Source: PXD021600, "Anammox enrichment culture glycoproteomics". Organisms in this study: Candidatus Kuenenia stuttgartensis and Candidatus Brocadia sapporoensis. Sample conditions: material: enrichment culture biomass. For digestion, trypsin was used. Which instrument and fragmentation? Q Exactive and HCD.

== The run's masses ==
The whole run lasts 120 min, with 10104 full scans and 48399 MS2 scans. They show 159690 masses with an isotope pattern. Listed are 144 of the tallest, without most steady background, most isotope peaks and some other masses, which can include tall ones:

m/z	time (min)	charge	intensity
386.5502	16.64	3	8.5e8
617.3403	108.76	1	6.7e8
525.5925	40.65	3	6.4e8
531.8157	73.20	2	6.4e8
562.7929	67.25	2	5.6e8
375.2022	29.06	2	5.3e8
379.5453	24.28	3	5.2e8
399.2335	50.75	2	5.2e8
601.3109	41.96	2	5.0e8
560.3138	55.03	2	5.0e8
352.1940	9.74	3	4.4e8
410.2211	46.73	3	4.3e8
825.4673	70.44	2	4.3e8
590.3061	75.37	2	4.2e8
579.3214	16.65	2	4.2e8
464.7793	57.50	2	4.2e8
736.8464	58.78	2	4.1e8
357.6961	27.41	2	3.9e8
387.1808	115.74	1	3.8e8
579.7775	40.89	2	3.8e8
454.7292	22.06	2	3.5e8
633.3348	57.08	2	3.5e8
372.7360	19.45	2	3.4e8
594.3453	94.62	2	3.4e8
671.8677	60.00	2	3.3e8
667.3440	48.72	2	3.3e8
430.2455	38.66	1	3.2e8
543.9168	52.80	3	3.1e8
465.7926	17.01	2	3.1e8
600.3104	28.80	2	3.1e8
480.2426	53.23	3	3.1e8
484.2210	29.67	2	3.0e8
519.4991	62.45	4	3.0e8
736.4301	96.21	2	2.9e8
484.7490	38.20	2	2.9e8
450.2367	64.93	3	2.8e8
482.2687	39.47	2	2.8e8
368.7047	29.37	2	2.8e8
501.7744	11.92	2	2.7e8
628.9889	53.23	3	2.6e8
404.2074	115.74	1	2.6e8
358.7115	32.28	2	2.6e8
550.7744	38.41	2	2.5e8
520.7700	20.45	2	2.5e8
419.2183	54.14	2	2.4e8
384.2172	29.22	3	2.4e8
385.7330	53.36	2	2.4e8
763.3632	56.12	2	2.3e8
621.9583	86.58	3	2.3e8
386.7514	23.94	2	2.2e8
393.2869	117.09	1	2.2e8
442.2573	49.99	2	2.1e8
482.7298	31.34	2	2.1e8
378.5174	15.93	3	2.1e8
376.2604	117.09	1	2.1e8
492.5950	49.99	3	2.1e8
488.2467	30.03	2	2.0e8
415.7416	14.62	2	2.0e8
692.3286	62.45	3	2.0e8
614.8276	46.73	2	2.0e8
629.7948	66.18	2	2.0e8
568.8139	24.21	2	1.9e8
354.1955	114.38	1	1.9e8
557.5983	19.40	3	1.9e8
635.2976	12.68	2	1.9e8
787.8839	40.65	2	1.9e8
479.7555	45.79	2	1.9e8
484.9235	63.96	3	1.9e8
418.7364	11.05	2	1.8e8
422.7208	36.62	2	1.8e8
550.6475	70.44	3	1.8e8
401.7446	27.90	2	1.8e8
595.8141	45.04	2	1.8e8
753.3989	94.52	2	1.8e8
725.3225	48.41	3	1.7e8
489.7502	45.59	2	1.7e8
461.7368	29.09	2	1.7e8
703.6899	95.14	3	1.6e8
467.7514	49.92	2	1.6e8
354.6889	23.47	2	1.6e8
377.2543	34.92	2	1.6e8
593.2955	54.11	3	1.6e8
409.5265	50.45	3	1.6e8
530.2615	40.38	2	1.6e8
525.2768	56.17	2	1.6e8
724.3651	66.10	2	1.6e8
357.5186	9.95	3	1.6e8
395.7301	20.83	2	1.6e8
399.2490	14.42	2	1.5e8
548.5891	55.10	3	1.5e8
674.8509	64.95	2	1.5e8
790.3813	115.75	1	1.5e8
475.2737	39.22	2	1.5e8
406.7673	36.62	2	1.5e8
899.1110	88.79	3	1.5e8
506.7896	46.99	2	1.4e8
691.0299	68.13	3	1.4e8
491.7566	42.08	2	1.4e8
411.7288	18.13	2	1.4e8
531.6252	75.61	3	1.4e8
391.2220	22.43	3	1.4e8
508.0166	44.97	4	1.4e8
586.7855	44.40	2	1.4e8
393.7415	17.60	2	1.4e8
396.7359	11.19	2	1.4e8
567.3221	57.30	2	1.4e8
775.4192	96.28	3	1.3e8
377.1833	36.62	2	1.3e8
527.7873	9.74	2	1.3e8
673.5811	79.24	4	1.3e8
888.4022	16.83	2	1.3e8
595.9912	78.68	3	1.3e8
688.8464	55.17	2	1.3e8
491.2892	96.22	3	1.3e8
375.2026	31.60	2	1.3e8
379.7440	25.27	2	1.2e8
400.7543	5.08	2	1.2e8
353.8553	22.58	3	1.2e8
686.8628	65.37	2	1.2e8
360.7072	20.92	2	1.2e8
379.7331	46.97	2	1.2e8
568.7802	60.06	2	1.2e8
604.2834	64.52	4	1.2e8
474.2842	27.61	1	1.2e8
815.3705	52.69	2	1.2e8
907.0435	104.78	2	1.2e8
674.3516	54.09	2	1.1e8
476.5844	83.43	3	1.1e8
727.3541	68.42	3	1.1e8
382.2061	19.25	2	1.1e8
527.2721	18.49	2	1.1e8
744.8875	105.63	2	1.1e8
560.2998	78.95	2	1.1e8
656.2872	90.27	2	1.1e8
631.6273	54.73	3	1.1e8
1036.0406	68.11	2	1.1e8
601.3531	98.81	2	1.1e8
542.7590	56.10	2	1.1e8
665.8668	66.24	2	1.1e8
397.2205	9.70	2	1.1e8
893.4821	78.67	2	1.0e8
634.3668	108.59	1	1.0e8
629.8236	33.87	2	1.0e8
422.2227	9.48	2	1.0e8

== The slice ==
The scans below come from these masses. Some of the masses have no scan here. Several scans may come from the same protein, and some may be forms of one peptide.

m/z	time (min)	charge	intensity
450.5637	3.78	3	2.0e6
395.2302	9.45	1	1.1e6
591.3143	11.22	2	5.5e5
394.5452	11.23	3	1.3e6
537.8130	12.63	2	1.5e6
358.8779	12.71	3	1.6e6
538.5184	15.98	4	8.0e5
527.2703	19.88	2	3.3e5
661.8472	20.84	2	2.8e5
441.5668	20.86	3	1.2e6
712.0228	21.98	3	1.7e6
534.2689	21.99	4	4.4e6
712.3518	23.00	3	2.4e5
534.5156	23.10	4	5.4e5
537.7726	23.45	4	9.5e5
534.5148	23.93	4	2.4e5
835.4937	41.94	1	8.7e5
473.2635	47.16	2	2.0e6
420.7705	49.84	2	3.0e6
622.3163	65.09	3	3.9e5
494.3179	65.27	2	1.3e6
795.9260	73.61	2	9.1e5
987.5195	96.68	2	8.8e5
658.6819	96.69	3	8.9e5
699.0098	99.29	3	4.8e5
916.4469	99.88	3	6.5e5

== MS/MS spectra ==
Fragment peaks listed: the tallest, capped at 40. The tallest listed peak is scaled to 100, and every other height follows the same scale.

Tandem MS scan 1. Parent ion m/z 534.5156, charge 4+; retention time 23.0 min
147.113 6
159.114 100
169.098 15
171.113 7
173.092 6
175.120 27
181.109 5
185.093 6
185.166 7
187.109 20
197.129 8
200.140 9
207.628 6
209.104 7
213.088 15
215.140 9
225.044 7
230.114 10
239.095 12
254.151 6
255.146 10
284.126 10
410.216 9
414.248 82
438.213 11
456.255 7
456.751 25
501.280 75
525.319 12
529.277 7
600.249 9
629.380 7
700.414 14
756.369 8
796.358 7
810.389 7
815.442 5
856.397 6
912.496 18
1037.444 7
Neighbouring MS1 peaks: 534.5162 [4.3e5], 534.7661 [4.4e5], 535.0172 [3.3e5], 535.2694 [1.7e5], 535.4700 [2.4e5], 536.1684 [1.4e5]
ID: SVTQAHPAMANDPN(deam)AKPTGAR, fairly confident, 90%
Protein: Uncharacterized protein (kuste3558, Q1Q2S9, Kuenenia stuttgartiensis)
Fragment matches: 159.114 -> a2; 169.098 -> b2-H2O; 175.120 -> y1; 181.109 -> internal-AH-CO; 185.093 -> internal-DP-CO; 187.109 -> b2; 200.140 -> internal-AK; 209.104 -> internal-AH; 213.088 -> internal-DP; 230.114 -> internal-TQ; 284.126 -> internal-PN(deam)A; 438.213 -> internal-TQAH; 456.751 -> y9++; 501.280 -> y5; 600.249 -> internal-PAMAND; 629.380 -> y6; 700.414 -> y7; 756.369 -> y15++; 815.442 -> y8; 912.496 -> y9

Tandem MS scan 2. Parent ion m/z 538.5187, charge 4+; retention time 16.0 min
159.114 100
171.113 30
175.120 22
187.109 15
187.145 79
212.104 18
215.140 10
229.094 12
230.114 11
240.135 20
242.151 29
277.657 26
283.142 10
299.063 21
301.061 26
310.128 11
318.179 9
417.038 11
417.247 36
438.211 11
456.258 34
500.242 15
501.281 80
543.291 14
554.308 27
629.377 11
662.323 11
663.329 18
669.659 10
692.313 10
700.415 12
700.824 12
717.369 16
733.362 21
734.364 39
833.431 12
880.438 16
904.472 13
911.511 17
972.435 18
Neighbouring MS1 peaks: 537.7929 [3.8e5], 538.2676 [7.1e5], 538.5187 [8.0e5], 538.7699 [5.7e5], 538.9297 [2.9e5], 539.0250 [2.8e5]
ID: SVTQAHPAM(ox)ANDPNAKPTGAR selected as M+1, fairly confident, 85%; else none of these, doubtful, 15%
Protein: Uncharacterized protein (kuste3558, Q1Q2S9, Kuenenia stuttgartiensis)
Fragment matches: 159.114 -> a2; 175.120 -> y1; 187.109 -> b2; 212.104 -> internal-TGA-H2O; 230.114 -> internal-TGA; 283.142 -> internal-PNA; 438.211 -> internal-TQAH; 456.258 -> y9++; 501.281 -> y5; 629.377 -> y6; 700.415 -> y7; 911.511 -> y9

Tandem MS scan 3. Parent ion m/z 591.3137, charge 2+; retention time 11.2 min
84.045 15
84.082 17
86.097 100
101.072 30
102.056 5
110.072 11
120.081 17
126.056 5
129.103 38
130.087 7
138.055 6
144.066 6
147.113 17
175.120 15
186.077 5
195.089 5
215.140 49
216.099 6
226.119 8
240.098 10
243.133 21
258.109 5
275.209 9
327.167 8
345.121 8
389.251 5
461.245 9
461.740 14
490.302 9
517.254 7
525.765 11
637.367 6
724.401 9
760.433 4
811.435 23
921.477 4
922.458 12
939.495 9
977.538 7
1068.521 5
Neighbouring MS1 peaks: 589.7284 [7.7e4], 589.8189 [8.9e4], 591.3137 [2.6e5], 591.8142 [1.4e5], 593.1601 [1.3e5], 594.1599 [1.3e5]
ID: IEQSSFTNKK, confident, 99%
Protein: Transcriptional regulator MraZ (mraZ, Q1Q6B8, Kuenenia stuttgartiensis)
Fragment matches: 84.045 -> imm. E-H2O; 84.082 -> imm. K-NH3; 86.097 -> imm. L/I; 101.072 -> imm. Q; 102.056 -> imm. E; 120.081 -> imm. F; 129.103 -> y1-H2O; 130.087 -> y1-NH3; 147.113 -> y1; 215.140 -> a2; 216.099 -> internal-QS; 240.098 -> internal-EQ-H2O; 243.133 -> b2; 258.109 -> internal-EQ; 275.209 -> y2; 389.251 -> y3; 461.245 -> y8-H2O++; 461.740 -> y8-NH3++; 490.302 -> y4; 525.765 -> y9-H2O++; 637.367 -> y5; 724.401 -> y6; 811.435 -> y7; 921.477 -> y8-H2O; 922.458 -> y8-NH3; 939.495 -> y8; 1068.521 -> y9

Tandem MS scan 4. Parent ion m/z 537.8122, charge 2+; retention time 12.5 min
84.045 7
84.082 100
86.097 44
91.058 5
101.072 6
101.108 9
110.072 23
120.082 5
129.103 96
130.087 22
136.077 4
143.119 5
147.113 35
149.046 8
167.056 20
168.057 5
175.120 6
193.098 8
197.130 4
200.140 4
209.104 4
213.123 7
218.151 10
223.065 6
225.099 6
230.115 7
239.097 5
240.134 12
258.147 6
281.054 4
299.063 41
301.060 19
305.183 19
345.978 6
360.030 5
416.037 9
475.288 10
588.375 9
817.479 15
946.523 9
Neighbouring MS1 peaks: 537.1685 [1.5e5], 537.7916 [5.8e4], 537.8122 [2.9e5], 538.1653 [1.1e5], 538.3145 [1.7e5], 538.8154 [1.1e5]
ID: KETQLGISAK, confident, 99%
Protein: Uncharacterized protein (kuste3558, Q1Q2S9, Kuenenia stuttgartiensis)
Fragment matches: 84.045 -> imm. E-H2O; 84.082 -> imm. K-NH3; 86.097 -> imm. L/I; 101.072 -> imm. Q; 101.108 -> a1; 129.103 -> y1-H2O; 130.087 -> y1-NH3; 147.113 -> y1; 200.140 -> y2-H2O; 218.151 -> y2; 240.134 -> b2-H2O; 258.147 -> b2; 305.183 -> y3; 475.288 -> y5; 588.375 -> y6; 817.479 -> y8; 946.523 -> y9

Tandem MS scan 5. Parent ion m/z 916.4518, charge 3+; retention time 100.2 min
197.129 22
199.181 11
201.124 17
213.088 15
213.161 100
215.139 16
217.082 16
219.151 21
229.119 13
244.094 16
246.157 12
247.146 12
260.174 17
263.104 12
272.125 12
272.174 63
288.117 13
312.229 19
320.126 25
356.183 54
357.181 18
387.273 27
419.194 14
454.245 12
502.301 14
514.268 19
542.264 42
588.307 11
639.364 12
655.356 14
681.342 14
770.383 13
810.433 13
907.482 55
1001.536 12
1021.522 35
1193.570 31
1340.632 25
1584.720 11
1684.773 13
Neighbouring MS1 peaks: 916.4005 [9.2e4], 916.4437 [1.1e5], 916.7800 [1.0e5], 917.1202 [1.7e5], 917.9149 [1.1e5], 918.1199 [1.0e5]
ID: LVVFGDVDFATNEFGDNPGNHDLVR, fairly confident, 90%
Protein: Uncharacterized protein (kuste3558, Q1Q2S9, Kuenenia stuttgartiensis)
Fragment matches: 213.161 -> b2; 272.125 -> internal-GDV; 312.229 -> b3; 320.126 -> internal-FGD; 387.273 -> y3; 419.194 -> internal-VFGD; 454.245 -> y8++; 502.301 -> y4; 639.364 -> y5; 810.433 -> y7; 907.482 -> y8; 1021.522 -> y9; 1193.570 -> y11; 1340.632 -> y12; 1684.773 -> y15

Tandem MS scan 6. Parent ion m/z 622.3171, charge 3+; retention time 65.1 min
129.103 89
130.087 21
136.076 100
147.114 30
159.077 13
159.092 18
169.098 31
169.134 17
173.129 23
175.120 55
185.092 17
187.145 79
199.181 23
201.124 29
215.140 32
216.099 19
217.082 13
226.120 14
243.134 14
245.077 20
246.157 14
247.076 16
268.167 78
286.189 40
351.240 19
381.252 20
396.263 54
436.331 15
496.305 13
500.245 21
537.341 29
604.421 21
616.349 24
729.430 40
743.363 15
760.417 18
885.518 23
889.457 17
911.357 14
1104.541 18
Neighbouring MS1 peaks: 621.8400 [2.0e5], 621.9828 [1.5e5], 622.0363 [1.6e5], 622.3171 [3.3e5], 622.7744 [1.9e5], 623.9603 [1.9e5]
ID: unidentified

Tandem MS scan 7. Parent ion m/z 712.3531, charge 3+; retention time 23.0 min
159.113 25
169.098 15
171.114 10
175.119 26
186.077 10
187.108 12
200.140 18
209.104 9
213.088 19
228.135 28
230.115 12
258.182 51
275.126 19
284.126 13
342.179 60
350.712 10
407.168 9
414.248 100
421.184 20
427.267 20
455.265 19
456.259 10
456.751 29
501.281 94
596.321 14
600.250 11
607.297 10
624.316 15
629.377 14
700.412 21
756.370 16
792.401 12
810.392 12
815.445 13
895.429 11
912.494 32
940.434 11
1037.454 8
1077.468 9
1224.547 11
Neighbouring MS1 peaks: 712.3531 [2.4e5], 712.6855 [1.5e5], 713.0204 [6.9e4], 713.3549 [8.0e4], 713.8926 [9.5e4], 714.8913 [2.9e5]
The same neutral mass as scan 1, at another charge and at about the same time. Shared peaks include that scan's y1, y5, y6, y7, y8, y9, y9++ and y15++.
ID: SVTQAHPAMANDPN(deam)AKPTGAR, fairly confident, 90%
Protein: Uncharacterized protein (kuste3558, Q1Q2S9, Kuenenia stuttgartiensis)
Fragment matches: 159.113 -> a2; 169.098 -> b2-H2O; 175.119 -> y1; 187.108 -> b2; 230.115 -> internal-TGA; 284.126 -> internal-PN(deam)A; 350.712 -> y7++; 456.751 -> y9++; 501.281 -> y5; 596.321 -> a6; 600.250 -> internal-PAMAND; 624.316 -> b6; 629.377 -> y6; 700.412 -> y7; 756.370 -> y15++; 792.401 -> b8; 815.445 -> y8; 912.494 -> y9

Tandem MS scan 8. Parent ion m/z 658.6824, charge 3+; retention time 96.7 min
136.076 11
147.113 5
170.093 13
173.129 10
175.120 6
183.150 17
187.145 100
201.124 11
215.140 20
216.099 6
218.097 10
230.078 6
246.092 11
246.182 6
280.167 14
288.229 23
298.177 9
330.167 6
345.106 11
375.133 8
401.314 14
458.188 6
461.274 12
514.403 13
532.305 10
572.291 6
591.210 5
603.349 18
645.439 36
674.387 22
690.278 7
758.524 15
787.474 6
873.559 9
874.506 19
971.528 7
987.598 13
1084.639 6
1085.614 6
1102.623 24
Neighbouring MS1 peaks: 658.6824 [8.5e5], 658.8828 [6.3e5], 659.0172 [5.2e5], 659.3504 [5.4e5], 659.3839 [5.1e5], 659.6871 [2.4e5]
ID: NMETDVLSPISLAAASQVK, confident, 99%
Protein: Uncharacterized protein (kuste3558, Q1Q2S9, Kuenenia stuttgartiensis)
Fragment matches: 147.113 -> y1; 218.097 -> a2; 246.092 -> b2; 246.182 -> y2; 280.167 -> internal-LSP-H2O; 298.177 -> internal-LSP; 375.133 -> b3; 461.274 -> y4; 532.305 -> y5; 591.210 -> b5; 603.349 -> y6; 674.387 -> y7; 690.278 -> b6; 787.474 -> y8; 874.506 -> y9; 987.598 -> y10; 1084.639 -> y11

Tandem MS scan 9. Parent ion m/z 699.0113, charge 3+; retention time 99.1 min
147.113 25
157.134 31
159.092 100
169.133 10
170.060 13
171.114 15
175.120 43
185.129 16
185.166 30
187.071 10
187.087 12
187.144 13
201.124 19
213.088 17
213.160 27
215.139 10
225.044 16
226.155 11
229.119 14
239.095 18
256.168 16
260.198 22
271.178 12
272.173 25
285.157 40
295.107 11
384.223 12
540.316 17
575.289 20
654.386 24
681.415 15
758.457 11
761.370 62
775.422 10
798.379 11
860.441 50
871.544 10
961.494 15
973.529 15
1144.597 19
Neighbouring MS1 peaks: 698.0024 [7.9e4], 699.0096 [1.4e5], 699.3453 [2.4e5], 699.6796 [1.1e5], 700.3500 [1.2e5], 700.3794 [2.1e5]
ID: VLMYAPDSAWGETDIADLK, leaning, 80%; else none of these, doubtful, 20%
Protein: Uncharacterized protein (kuste3558, Q1Q2S9, Kuenenia stuttgartiensis), if the peptide is right
Fragment matches: 147.113 -> y1; 159.092 -> imm. W; 185.166 -> a2; 213.160 -> b2; 260.198 -> y2; 775.422 -> y7; 961.494 -> y9

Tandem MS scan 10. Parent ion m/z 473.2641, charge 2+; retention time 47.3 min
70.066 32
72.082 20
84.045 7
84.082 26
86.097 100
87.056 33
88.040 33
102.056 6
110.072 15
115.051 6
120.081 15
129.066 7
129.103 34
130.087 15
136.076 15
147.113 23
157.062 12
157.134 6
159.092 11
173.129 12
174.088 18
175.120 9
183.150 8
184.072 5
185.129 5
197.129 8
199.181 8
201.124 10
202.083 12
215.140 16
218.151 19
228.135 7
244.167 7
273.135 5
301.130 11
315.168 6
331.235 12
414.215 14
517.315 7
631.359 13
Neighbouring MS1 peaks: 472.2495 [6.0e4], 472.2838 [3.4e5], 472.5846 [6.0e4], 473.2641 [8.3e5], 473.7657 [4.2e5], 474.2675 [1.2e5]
ID: NSINWLAK, confident, 99%
Protein: Uncharacterized protein (kuste3558, Q1Q2S9, Kuenenia stuttgartiensis)
Fragment matches: 84.082 -> imm. K-NH3; 86.097 -> imm. L/I; 87.056 -> a1; 129.103 -> y1-H2O; 130.087 -> y1-NH3; 147.113 -> y1; 157.134 -> internal-LA-CO; 159.092 -> imm. W; 174.088 -> a2; 184.072 -> b2-H2O; 185.129 -> internal-LA; 201.124 -> y2-NH3; 202.083 -> b2; 218.151 -> y2; 228.135 -> internal-IN; 273.135 -> internal-NW-CO; 301.130 -> internal-NW; 315.168 -> b3; 331.235 -> y3; 414.215 -> internal-INW; 517.315 -> y4; 631.359 -> y5

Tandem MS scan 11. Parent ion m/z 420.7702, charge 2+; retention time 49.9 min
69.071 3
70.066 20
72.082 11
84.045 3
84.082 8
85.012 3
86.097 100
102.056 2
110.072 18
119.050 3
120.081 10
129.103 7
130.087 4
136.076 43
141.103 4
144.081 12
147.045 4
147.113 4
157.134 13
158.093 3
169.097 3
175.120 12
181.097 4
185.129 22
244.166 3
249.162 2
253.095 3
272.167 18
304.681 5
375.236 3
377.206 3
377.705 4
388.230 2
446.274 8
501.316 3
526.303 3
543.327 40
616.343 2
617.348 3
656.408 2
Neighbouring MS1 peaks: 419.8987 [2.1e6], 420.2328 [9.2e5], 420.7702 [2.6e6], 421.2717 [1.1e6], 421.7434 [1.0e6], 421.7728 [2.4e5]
ID: LAIPASLR, confident, 99%
Protein: Transcriptional regulator MraZ (mraZ, Q1Q6B8, Kuenenia stuttgartiensis)
Fragment matches: 70.066 -> imm. P; 86.097 -> imm. L/I; 141.103 -> internal-PA-CO; 157.134 -> a2; 158.093 -> y1-NH3; 169.097 -> internal-PA; 175.120 -> y1; 185.129 -> b2; 272.167 -> y5++; 375.236 -> y3; 446.274 -> y4; 526.303 -> y5-NH3; 543.327 -> y5; 656.408 -> y6

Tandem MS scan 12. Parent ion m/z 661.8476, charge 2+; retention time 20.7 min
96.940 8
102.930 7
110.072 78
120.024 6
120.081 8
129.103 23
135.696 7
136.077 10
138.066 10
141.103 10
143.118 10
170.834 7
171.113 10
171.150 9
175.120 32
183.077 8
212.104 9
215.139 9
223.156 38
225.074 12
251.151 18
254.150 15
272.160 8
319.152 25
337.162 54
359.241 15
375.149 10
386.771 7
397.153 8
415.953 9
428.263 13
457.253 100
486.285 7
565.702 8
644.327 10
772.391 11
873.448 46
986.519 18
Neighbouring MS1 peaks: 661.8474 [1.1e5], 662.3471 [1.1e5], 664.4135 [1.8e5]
ID: AQHITVTDPQGR, fairly confident, 90%
Protein: Transcriptional regulator MraZ (mraZ, Q1Q6B8, Kuenenia stuttgartiensis)
Fragment matches: 110.072 -> imm. H; 175.120 -> y1; 183.077 -> b2-NH3; 215.139 -> internal-IT; 223.156 -> internal-HI-CO; 251.151 -> internal-HI; 319.152 -> b3-H2O; 337.162 -> b3; 457.253 -> y4; 772.391 -> y7; 873.448 -> y8; 986.519 -> y9

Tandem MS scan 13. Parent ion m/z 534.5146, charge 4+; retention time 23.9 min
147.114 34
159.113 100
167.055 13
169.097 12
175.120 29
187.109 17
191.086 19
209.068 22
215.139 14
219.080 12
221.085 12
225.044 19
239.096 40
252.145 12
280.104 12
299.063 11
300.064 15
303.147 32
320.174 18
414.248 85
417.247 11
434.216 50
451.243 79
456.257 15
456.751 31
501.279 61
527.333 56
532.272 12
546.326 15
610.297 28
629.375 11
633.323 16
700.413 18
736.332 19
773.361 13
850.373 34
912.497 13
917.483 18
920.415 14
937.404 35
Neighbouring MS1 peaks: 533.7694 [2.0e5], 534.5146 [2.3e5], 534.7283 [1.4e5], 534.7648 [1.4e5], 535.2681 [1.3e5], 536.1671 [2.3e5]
The same precursor as scan 1. Recurring here: scan 1's b2, y1, y5, y6, y7, y9 and y9++.
ID: SVTQAHPAMANDPN(deam)AKPTGAR, fairly confident, 85%; else none of these, doubtful, 15%
Protein: Uncharacterized protein (kuste3558, Q1Q2S9, Kuenenia stuttgartiensis)
Fragment matches: 159.113 -> a2; 169.097 -> b2-H2O; 175.120 -> y1; 187.109 -> b2; 434.216 -> internal-QAHP; 456.751 -> y9++; 501.279 -> y5; 629.375 -> y6; 700.413 -> y7; 912.497 -> y9

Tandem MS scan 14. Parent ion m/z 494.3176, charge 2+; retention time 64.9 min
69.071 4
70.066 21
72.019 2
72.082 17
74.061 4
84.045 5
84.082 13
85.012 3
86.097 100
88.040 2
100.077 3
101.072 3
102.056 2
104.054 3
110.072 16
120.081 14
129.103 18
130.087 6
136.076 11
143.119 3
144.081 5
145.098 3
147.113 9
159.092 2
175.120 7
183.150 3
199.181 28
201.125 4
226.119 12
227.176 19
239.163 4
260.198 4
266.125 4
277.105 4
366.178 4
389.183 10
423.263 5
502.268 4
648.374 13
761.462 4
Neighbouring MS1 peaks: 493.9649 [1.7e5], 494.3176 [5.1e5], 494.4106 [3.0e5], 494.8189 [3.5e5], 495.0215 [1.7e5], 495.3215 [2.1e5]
ID: ILIPQYLK, confident, 98%
Protein: Transcriptional regulator MraZ (mraZ, Q1Q6B8, Kuenenia stuttgartiensis)
Fragment matches: 70.066 -> imm. P; 84.045 -> imm. Q-NH3; 84.082 -> imm. K-NH3; 86.097 -> imm. L/I; 101.072 -> imm. Q; 129.103 -> y1-H2O; 130.087 -> y1-NH3; 136.076 -> imm. Y; 147.113 -> y1; 199.181 -> a2; 226.119 -> internal-PQ; 227.176 -> b2; 260.198 -> y2; 389.183 -> internal-PQY; 423.263 -> y3; 502.268 -> internal-IPQY; 648.374 -> y5; 761.462 -> y6

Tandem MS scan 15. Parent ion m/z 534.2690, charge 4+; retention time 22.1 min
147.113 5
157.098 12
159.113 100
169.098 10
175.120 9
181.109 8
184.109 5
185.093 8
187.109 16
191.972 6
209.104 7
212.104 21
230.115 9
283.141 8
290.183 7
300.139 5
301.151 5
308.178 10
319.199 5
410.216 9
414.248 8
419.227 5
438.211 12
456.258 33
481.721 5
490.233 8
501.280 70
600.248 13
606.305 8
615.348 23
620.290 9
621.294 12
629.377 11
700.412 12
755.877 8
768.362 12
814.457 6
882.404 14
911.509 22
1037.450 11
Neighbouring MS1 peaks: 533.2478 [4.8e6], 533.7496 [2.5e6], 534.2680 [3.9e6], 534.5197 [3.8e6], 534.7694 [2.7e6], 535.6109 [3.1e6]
Compared with scan 13, the neutral mass is about 0.98 Da lighter. Recurring here: that scan's b2, y1, y5, y6 and y7. Moved by the same mass, divided by the ion's charge: that scan's y9 to 911.509, y9++ to 456.258.
ID: SVTQAHPAMANDPNAKPTGAR, fairly confident, 90%
Protein: Uncharacterized protein (kuste3558, Q1Q2S9, Kuenenia stuttgartiensis)
Fragment matches: 159.113 -> a2; 169.098 -> b2-H2O; 175.120 -> y1; 181.109 -> internal-AH-CO; 184.109 -> internal-PN-CO; 187.109 -> b2; 209.104 -> internal-AH; 212.104 -> internal-PN; 230.115 -> internal-TQ; 283.141 -> internal-PNA; 300.139 -> internal-PAM; 301.151 -> internal-TQA; 438.211 -> internal-TQAH; 456.258 -> y9++; 501.280 -> y5; 600.248 -> internal-PAMAND; 629.377 -> y6; 700.412 -> y7; 755.877 -> y15++; 814.457 -> y8; 911.509 -> y9

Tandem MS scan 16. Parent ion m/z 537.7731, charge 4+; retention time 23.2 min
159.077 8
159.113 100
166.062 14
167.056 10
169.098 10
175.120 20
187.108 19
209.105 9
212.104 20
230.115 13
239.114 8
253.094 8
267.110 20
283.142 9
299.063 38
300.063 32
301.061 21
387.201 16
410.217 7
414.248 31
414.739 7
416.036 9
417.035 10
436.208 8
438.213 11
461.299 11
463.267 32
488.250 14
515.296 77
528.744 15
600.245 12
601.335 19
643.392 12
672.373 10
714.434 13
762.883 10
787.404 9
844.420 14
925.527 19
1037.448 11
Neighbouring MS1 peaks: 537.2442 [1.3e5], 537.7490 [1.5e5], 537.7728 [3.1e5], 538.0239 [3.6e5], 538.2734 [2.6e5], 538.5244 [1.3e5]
ID: no peptide assigned

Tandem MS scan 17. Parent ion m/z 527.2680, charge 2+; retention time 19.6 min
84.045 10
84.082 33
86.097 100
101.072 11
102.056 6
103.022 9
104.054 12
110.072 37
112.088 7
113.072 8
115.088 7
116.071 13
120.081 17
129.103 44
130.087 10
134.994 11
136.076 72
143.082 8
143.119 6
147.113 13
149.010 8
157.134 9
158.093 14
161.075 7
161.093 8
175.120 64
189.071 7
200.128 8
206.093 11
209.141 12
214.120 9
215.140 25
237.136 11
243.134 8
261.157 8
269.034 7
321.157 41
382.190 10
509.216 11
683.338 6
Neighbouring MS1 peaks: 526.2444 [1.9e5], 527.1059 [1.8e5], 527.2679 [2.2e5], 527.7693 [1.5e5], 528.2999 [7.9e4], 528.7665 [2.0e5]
Against scan 3, the neutral mass is about 128.09 Da lighter. Recurring here: scan 3's b2 and y1. Shifted by that mass: that scan's y3 to 261.157 (y2 here), y7 to 683.338 (y6 here).
ID: IEQSSFTNK, leaning, 70%; else none of these, doubtful, 30%
Protein: Transcriptional regulator MraZ (mraZ, Q1Q6B8, Kuenenia stuttgartiensis), if the peptide is right
Fragment matches: 84.045 -> imm. E-H2O; 84.082 -> imm. K-NH3; 86.097 -> imm. L/I; 101.072 -> imm. Q; 102.056 -> imm. E; 120.081 -> imm. F; 129.103 -> y1-H2O; 130.087 -> y1-NH3; 147.113 -> y1; 215.140 -> a2; 243.134 -> b2; 261.157 -> y2; 683.338 -> y6

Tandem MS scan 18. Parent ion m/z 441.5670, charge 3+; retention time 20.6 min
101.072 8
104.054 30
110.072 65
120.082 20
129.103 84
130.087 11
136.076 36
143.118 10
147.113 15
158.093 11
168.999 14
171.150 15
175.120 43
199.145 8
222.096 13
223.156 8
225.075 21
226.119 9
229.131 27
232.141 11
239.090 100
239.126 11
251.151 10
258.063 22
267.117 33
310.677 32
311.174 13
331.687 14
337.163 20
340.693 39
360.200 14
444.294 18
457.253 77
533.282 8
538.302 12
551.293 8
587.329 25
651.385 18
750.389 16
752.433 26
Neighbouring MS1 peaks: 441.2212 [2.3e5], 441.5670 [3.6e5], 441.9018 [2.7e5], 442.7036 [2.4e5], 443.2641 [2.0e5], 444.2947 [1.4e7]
The same neutral mass as scan 12, at another charge and at about the same time. Recurring here: that scan's b3, y1 and y4.
ID: AQHITVTDPQGR, confident, 99%
Protein: Transcriptional regulator MraZ (mraZ, Q1Q6B8, Kuenenia stuttgartiensis)
Fragment matches: 101.072 -> imm. Q; 110.072 -> imm. H; 158.093 -> y1-NH3; 175.120 -> y1; 229.131 -> y4++; 232.141 -> y2; 337.163 -> b3; 360.200 -> y3; 457.253 -> y4; 533.282 -> b5-H2O; 551.293 -> b5

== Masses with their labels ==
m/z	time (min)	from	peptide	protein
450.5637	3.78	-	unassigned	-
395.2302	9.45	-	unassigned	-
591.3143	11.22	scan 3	IEQSSFTNKK	mraZ
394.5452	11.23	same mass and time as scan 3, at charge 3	IEQSSFTNKK	mraZ
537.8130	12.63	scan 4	KETQLGISAK	Uncharacterized protein (Q1Q2S9)
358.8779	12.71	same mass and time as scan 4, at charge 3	KETQLGISAK	Uncharacterized protein (Q1Q2S9)
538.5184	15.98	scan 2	SVTQAHPAM(ox)ANDPNAKPTGAR selected as M+1	Uncharacterized protein (Q1Q2S9)
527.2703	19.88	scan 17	IEQSSFTNK (uncertain)	mraZ, if the peptide is right
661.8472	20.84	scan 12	AQHITVTDPQGR	mraZ
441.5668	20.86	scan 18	AQHITVTDPQGR	mraZ
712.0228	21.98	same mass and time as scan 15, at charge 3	SVTQAHPAMANDPNAKPTGAR	Uncharacterized protein (Q1Q2S9)
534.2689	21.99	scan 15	SVTQAHPAMANDPNAKPTGAR	Uncharacterized protein (Q1Q2S9)
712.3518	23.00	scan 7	SVTQAHPAMANDPN(deam)AKPTGAR	Uncharacterized protein (Q1Q2S9)
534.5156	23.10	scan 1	SVTQAHPAMANDPN(deam)AKPTGAR	Uncharacterized protein (Q1Q2S9)
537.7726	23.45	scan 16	unassigned	-
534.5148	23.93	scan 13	SVTQAHPAMANDPN(deam)AKPTGAR	Uncharacterized protein (Q1Q2S9)
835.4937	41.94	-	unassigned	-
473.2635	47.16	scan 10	NSINWLAK	Uncharacterized protein (Q1Q2S9)
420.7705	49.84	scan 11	LAIPASLR	mraZ
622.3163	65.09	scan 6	unassigned	-
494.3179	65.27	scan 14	ILIPQYLK	mraZ
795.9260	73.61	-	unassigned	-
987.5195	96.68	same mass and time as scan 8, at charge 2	NMETDVLSPISLAAASQVK	Uncharacterized protein (Q1Q2S9)
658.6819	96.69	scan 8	NMETDVLSPISLAAASQVK	Uncharacterized protein (Q1Q2S9)
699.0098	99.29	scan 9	VLMYAPDSAWGETDIADLK (uncertain)	Uncharacterized protein (Q1Q2S9), if the peptide is right
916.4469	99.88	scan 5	LVVFGDVDFATNEFGDNPGNHDLVR	Uncharacterized protein (Q1Q2S9)

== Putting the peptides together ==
- Scans 1, 2, 4, 5, 7, 8, 10, 13 and 15: 5 peptides of Uncharacterized protein (kuste3558, Q1Q2S9, Kuenenia stuttgartiensis). These scans cover residues 441-459 and 464-527 of its 569 residues. Scan 9 may belong here too.
- Scans 3, 11, 12, 14 and 18: 4 peptides of Transcriptional regulator MraZ (mraZ, Q1Q6B8, Kuenenia stuttgartiensis). These scans cover residues 16-23, 60-69 and 81-100 of its 146 residues. Scan 17 may belong here too.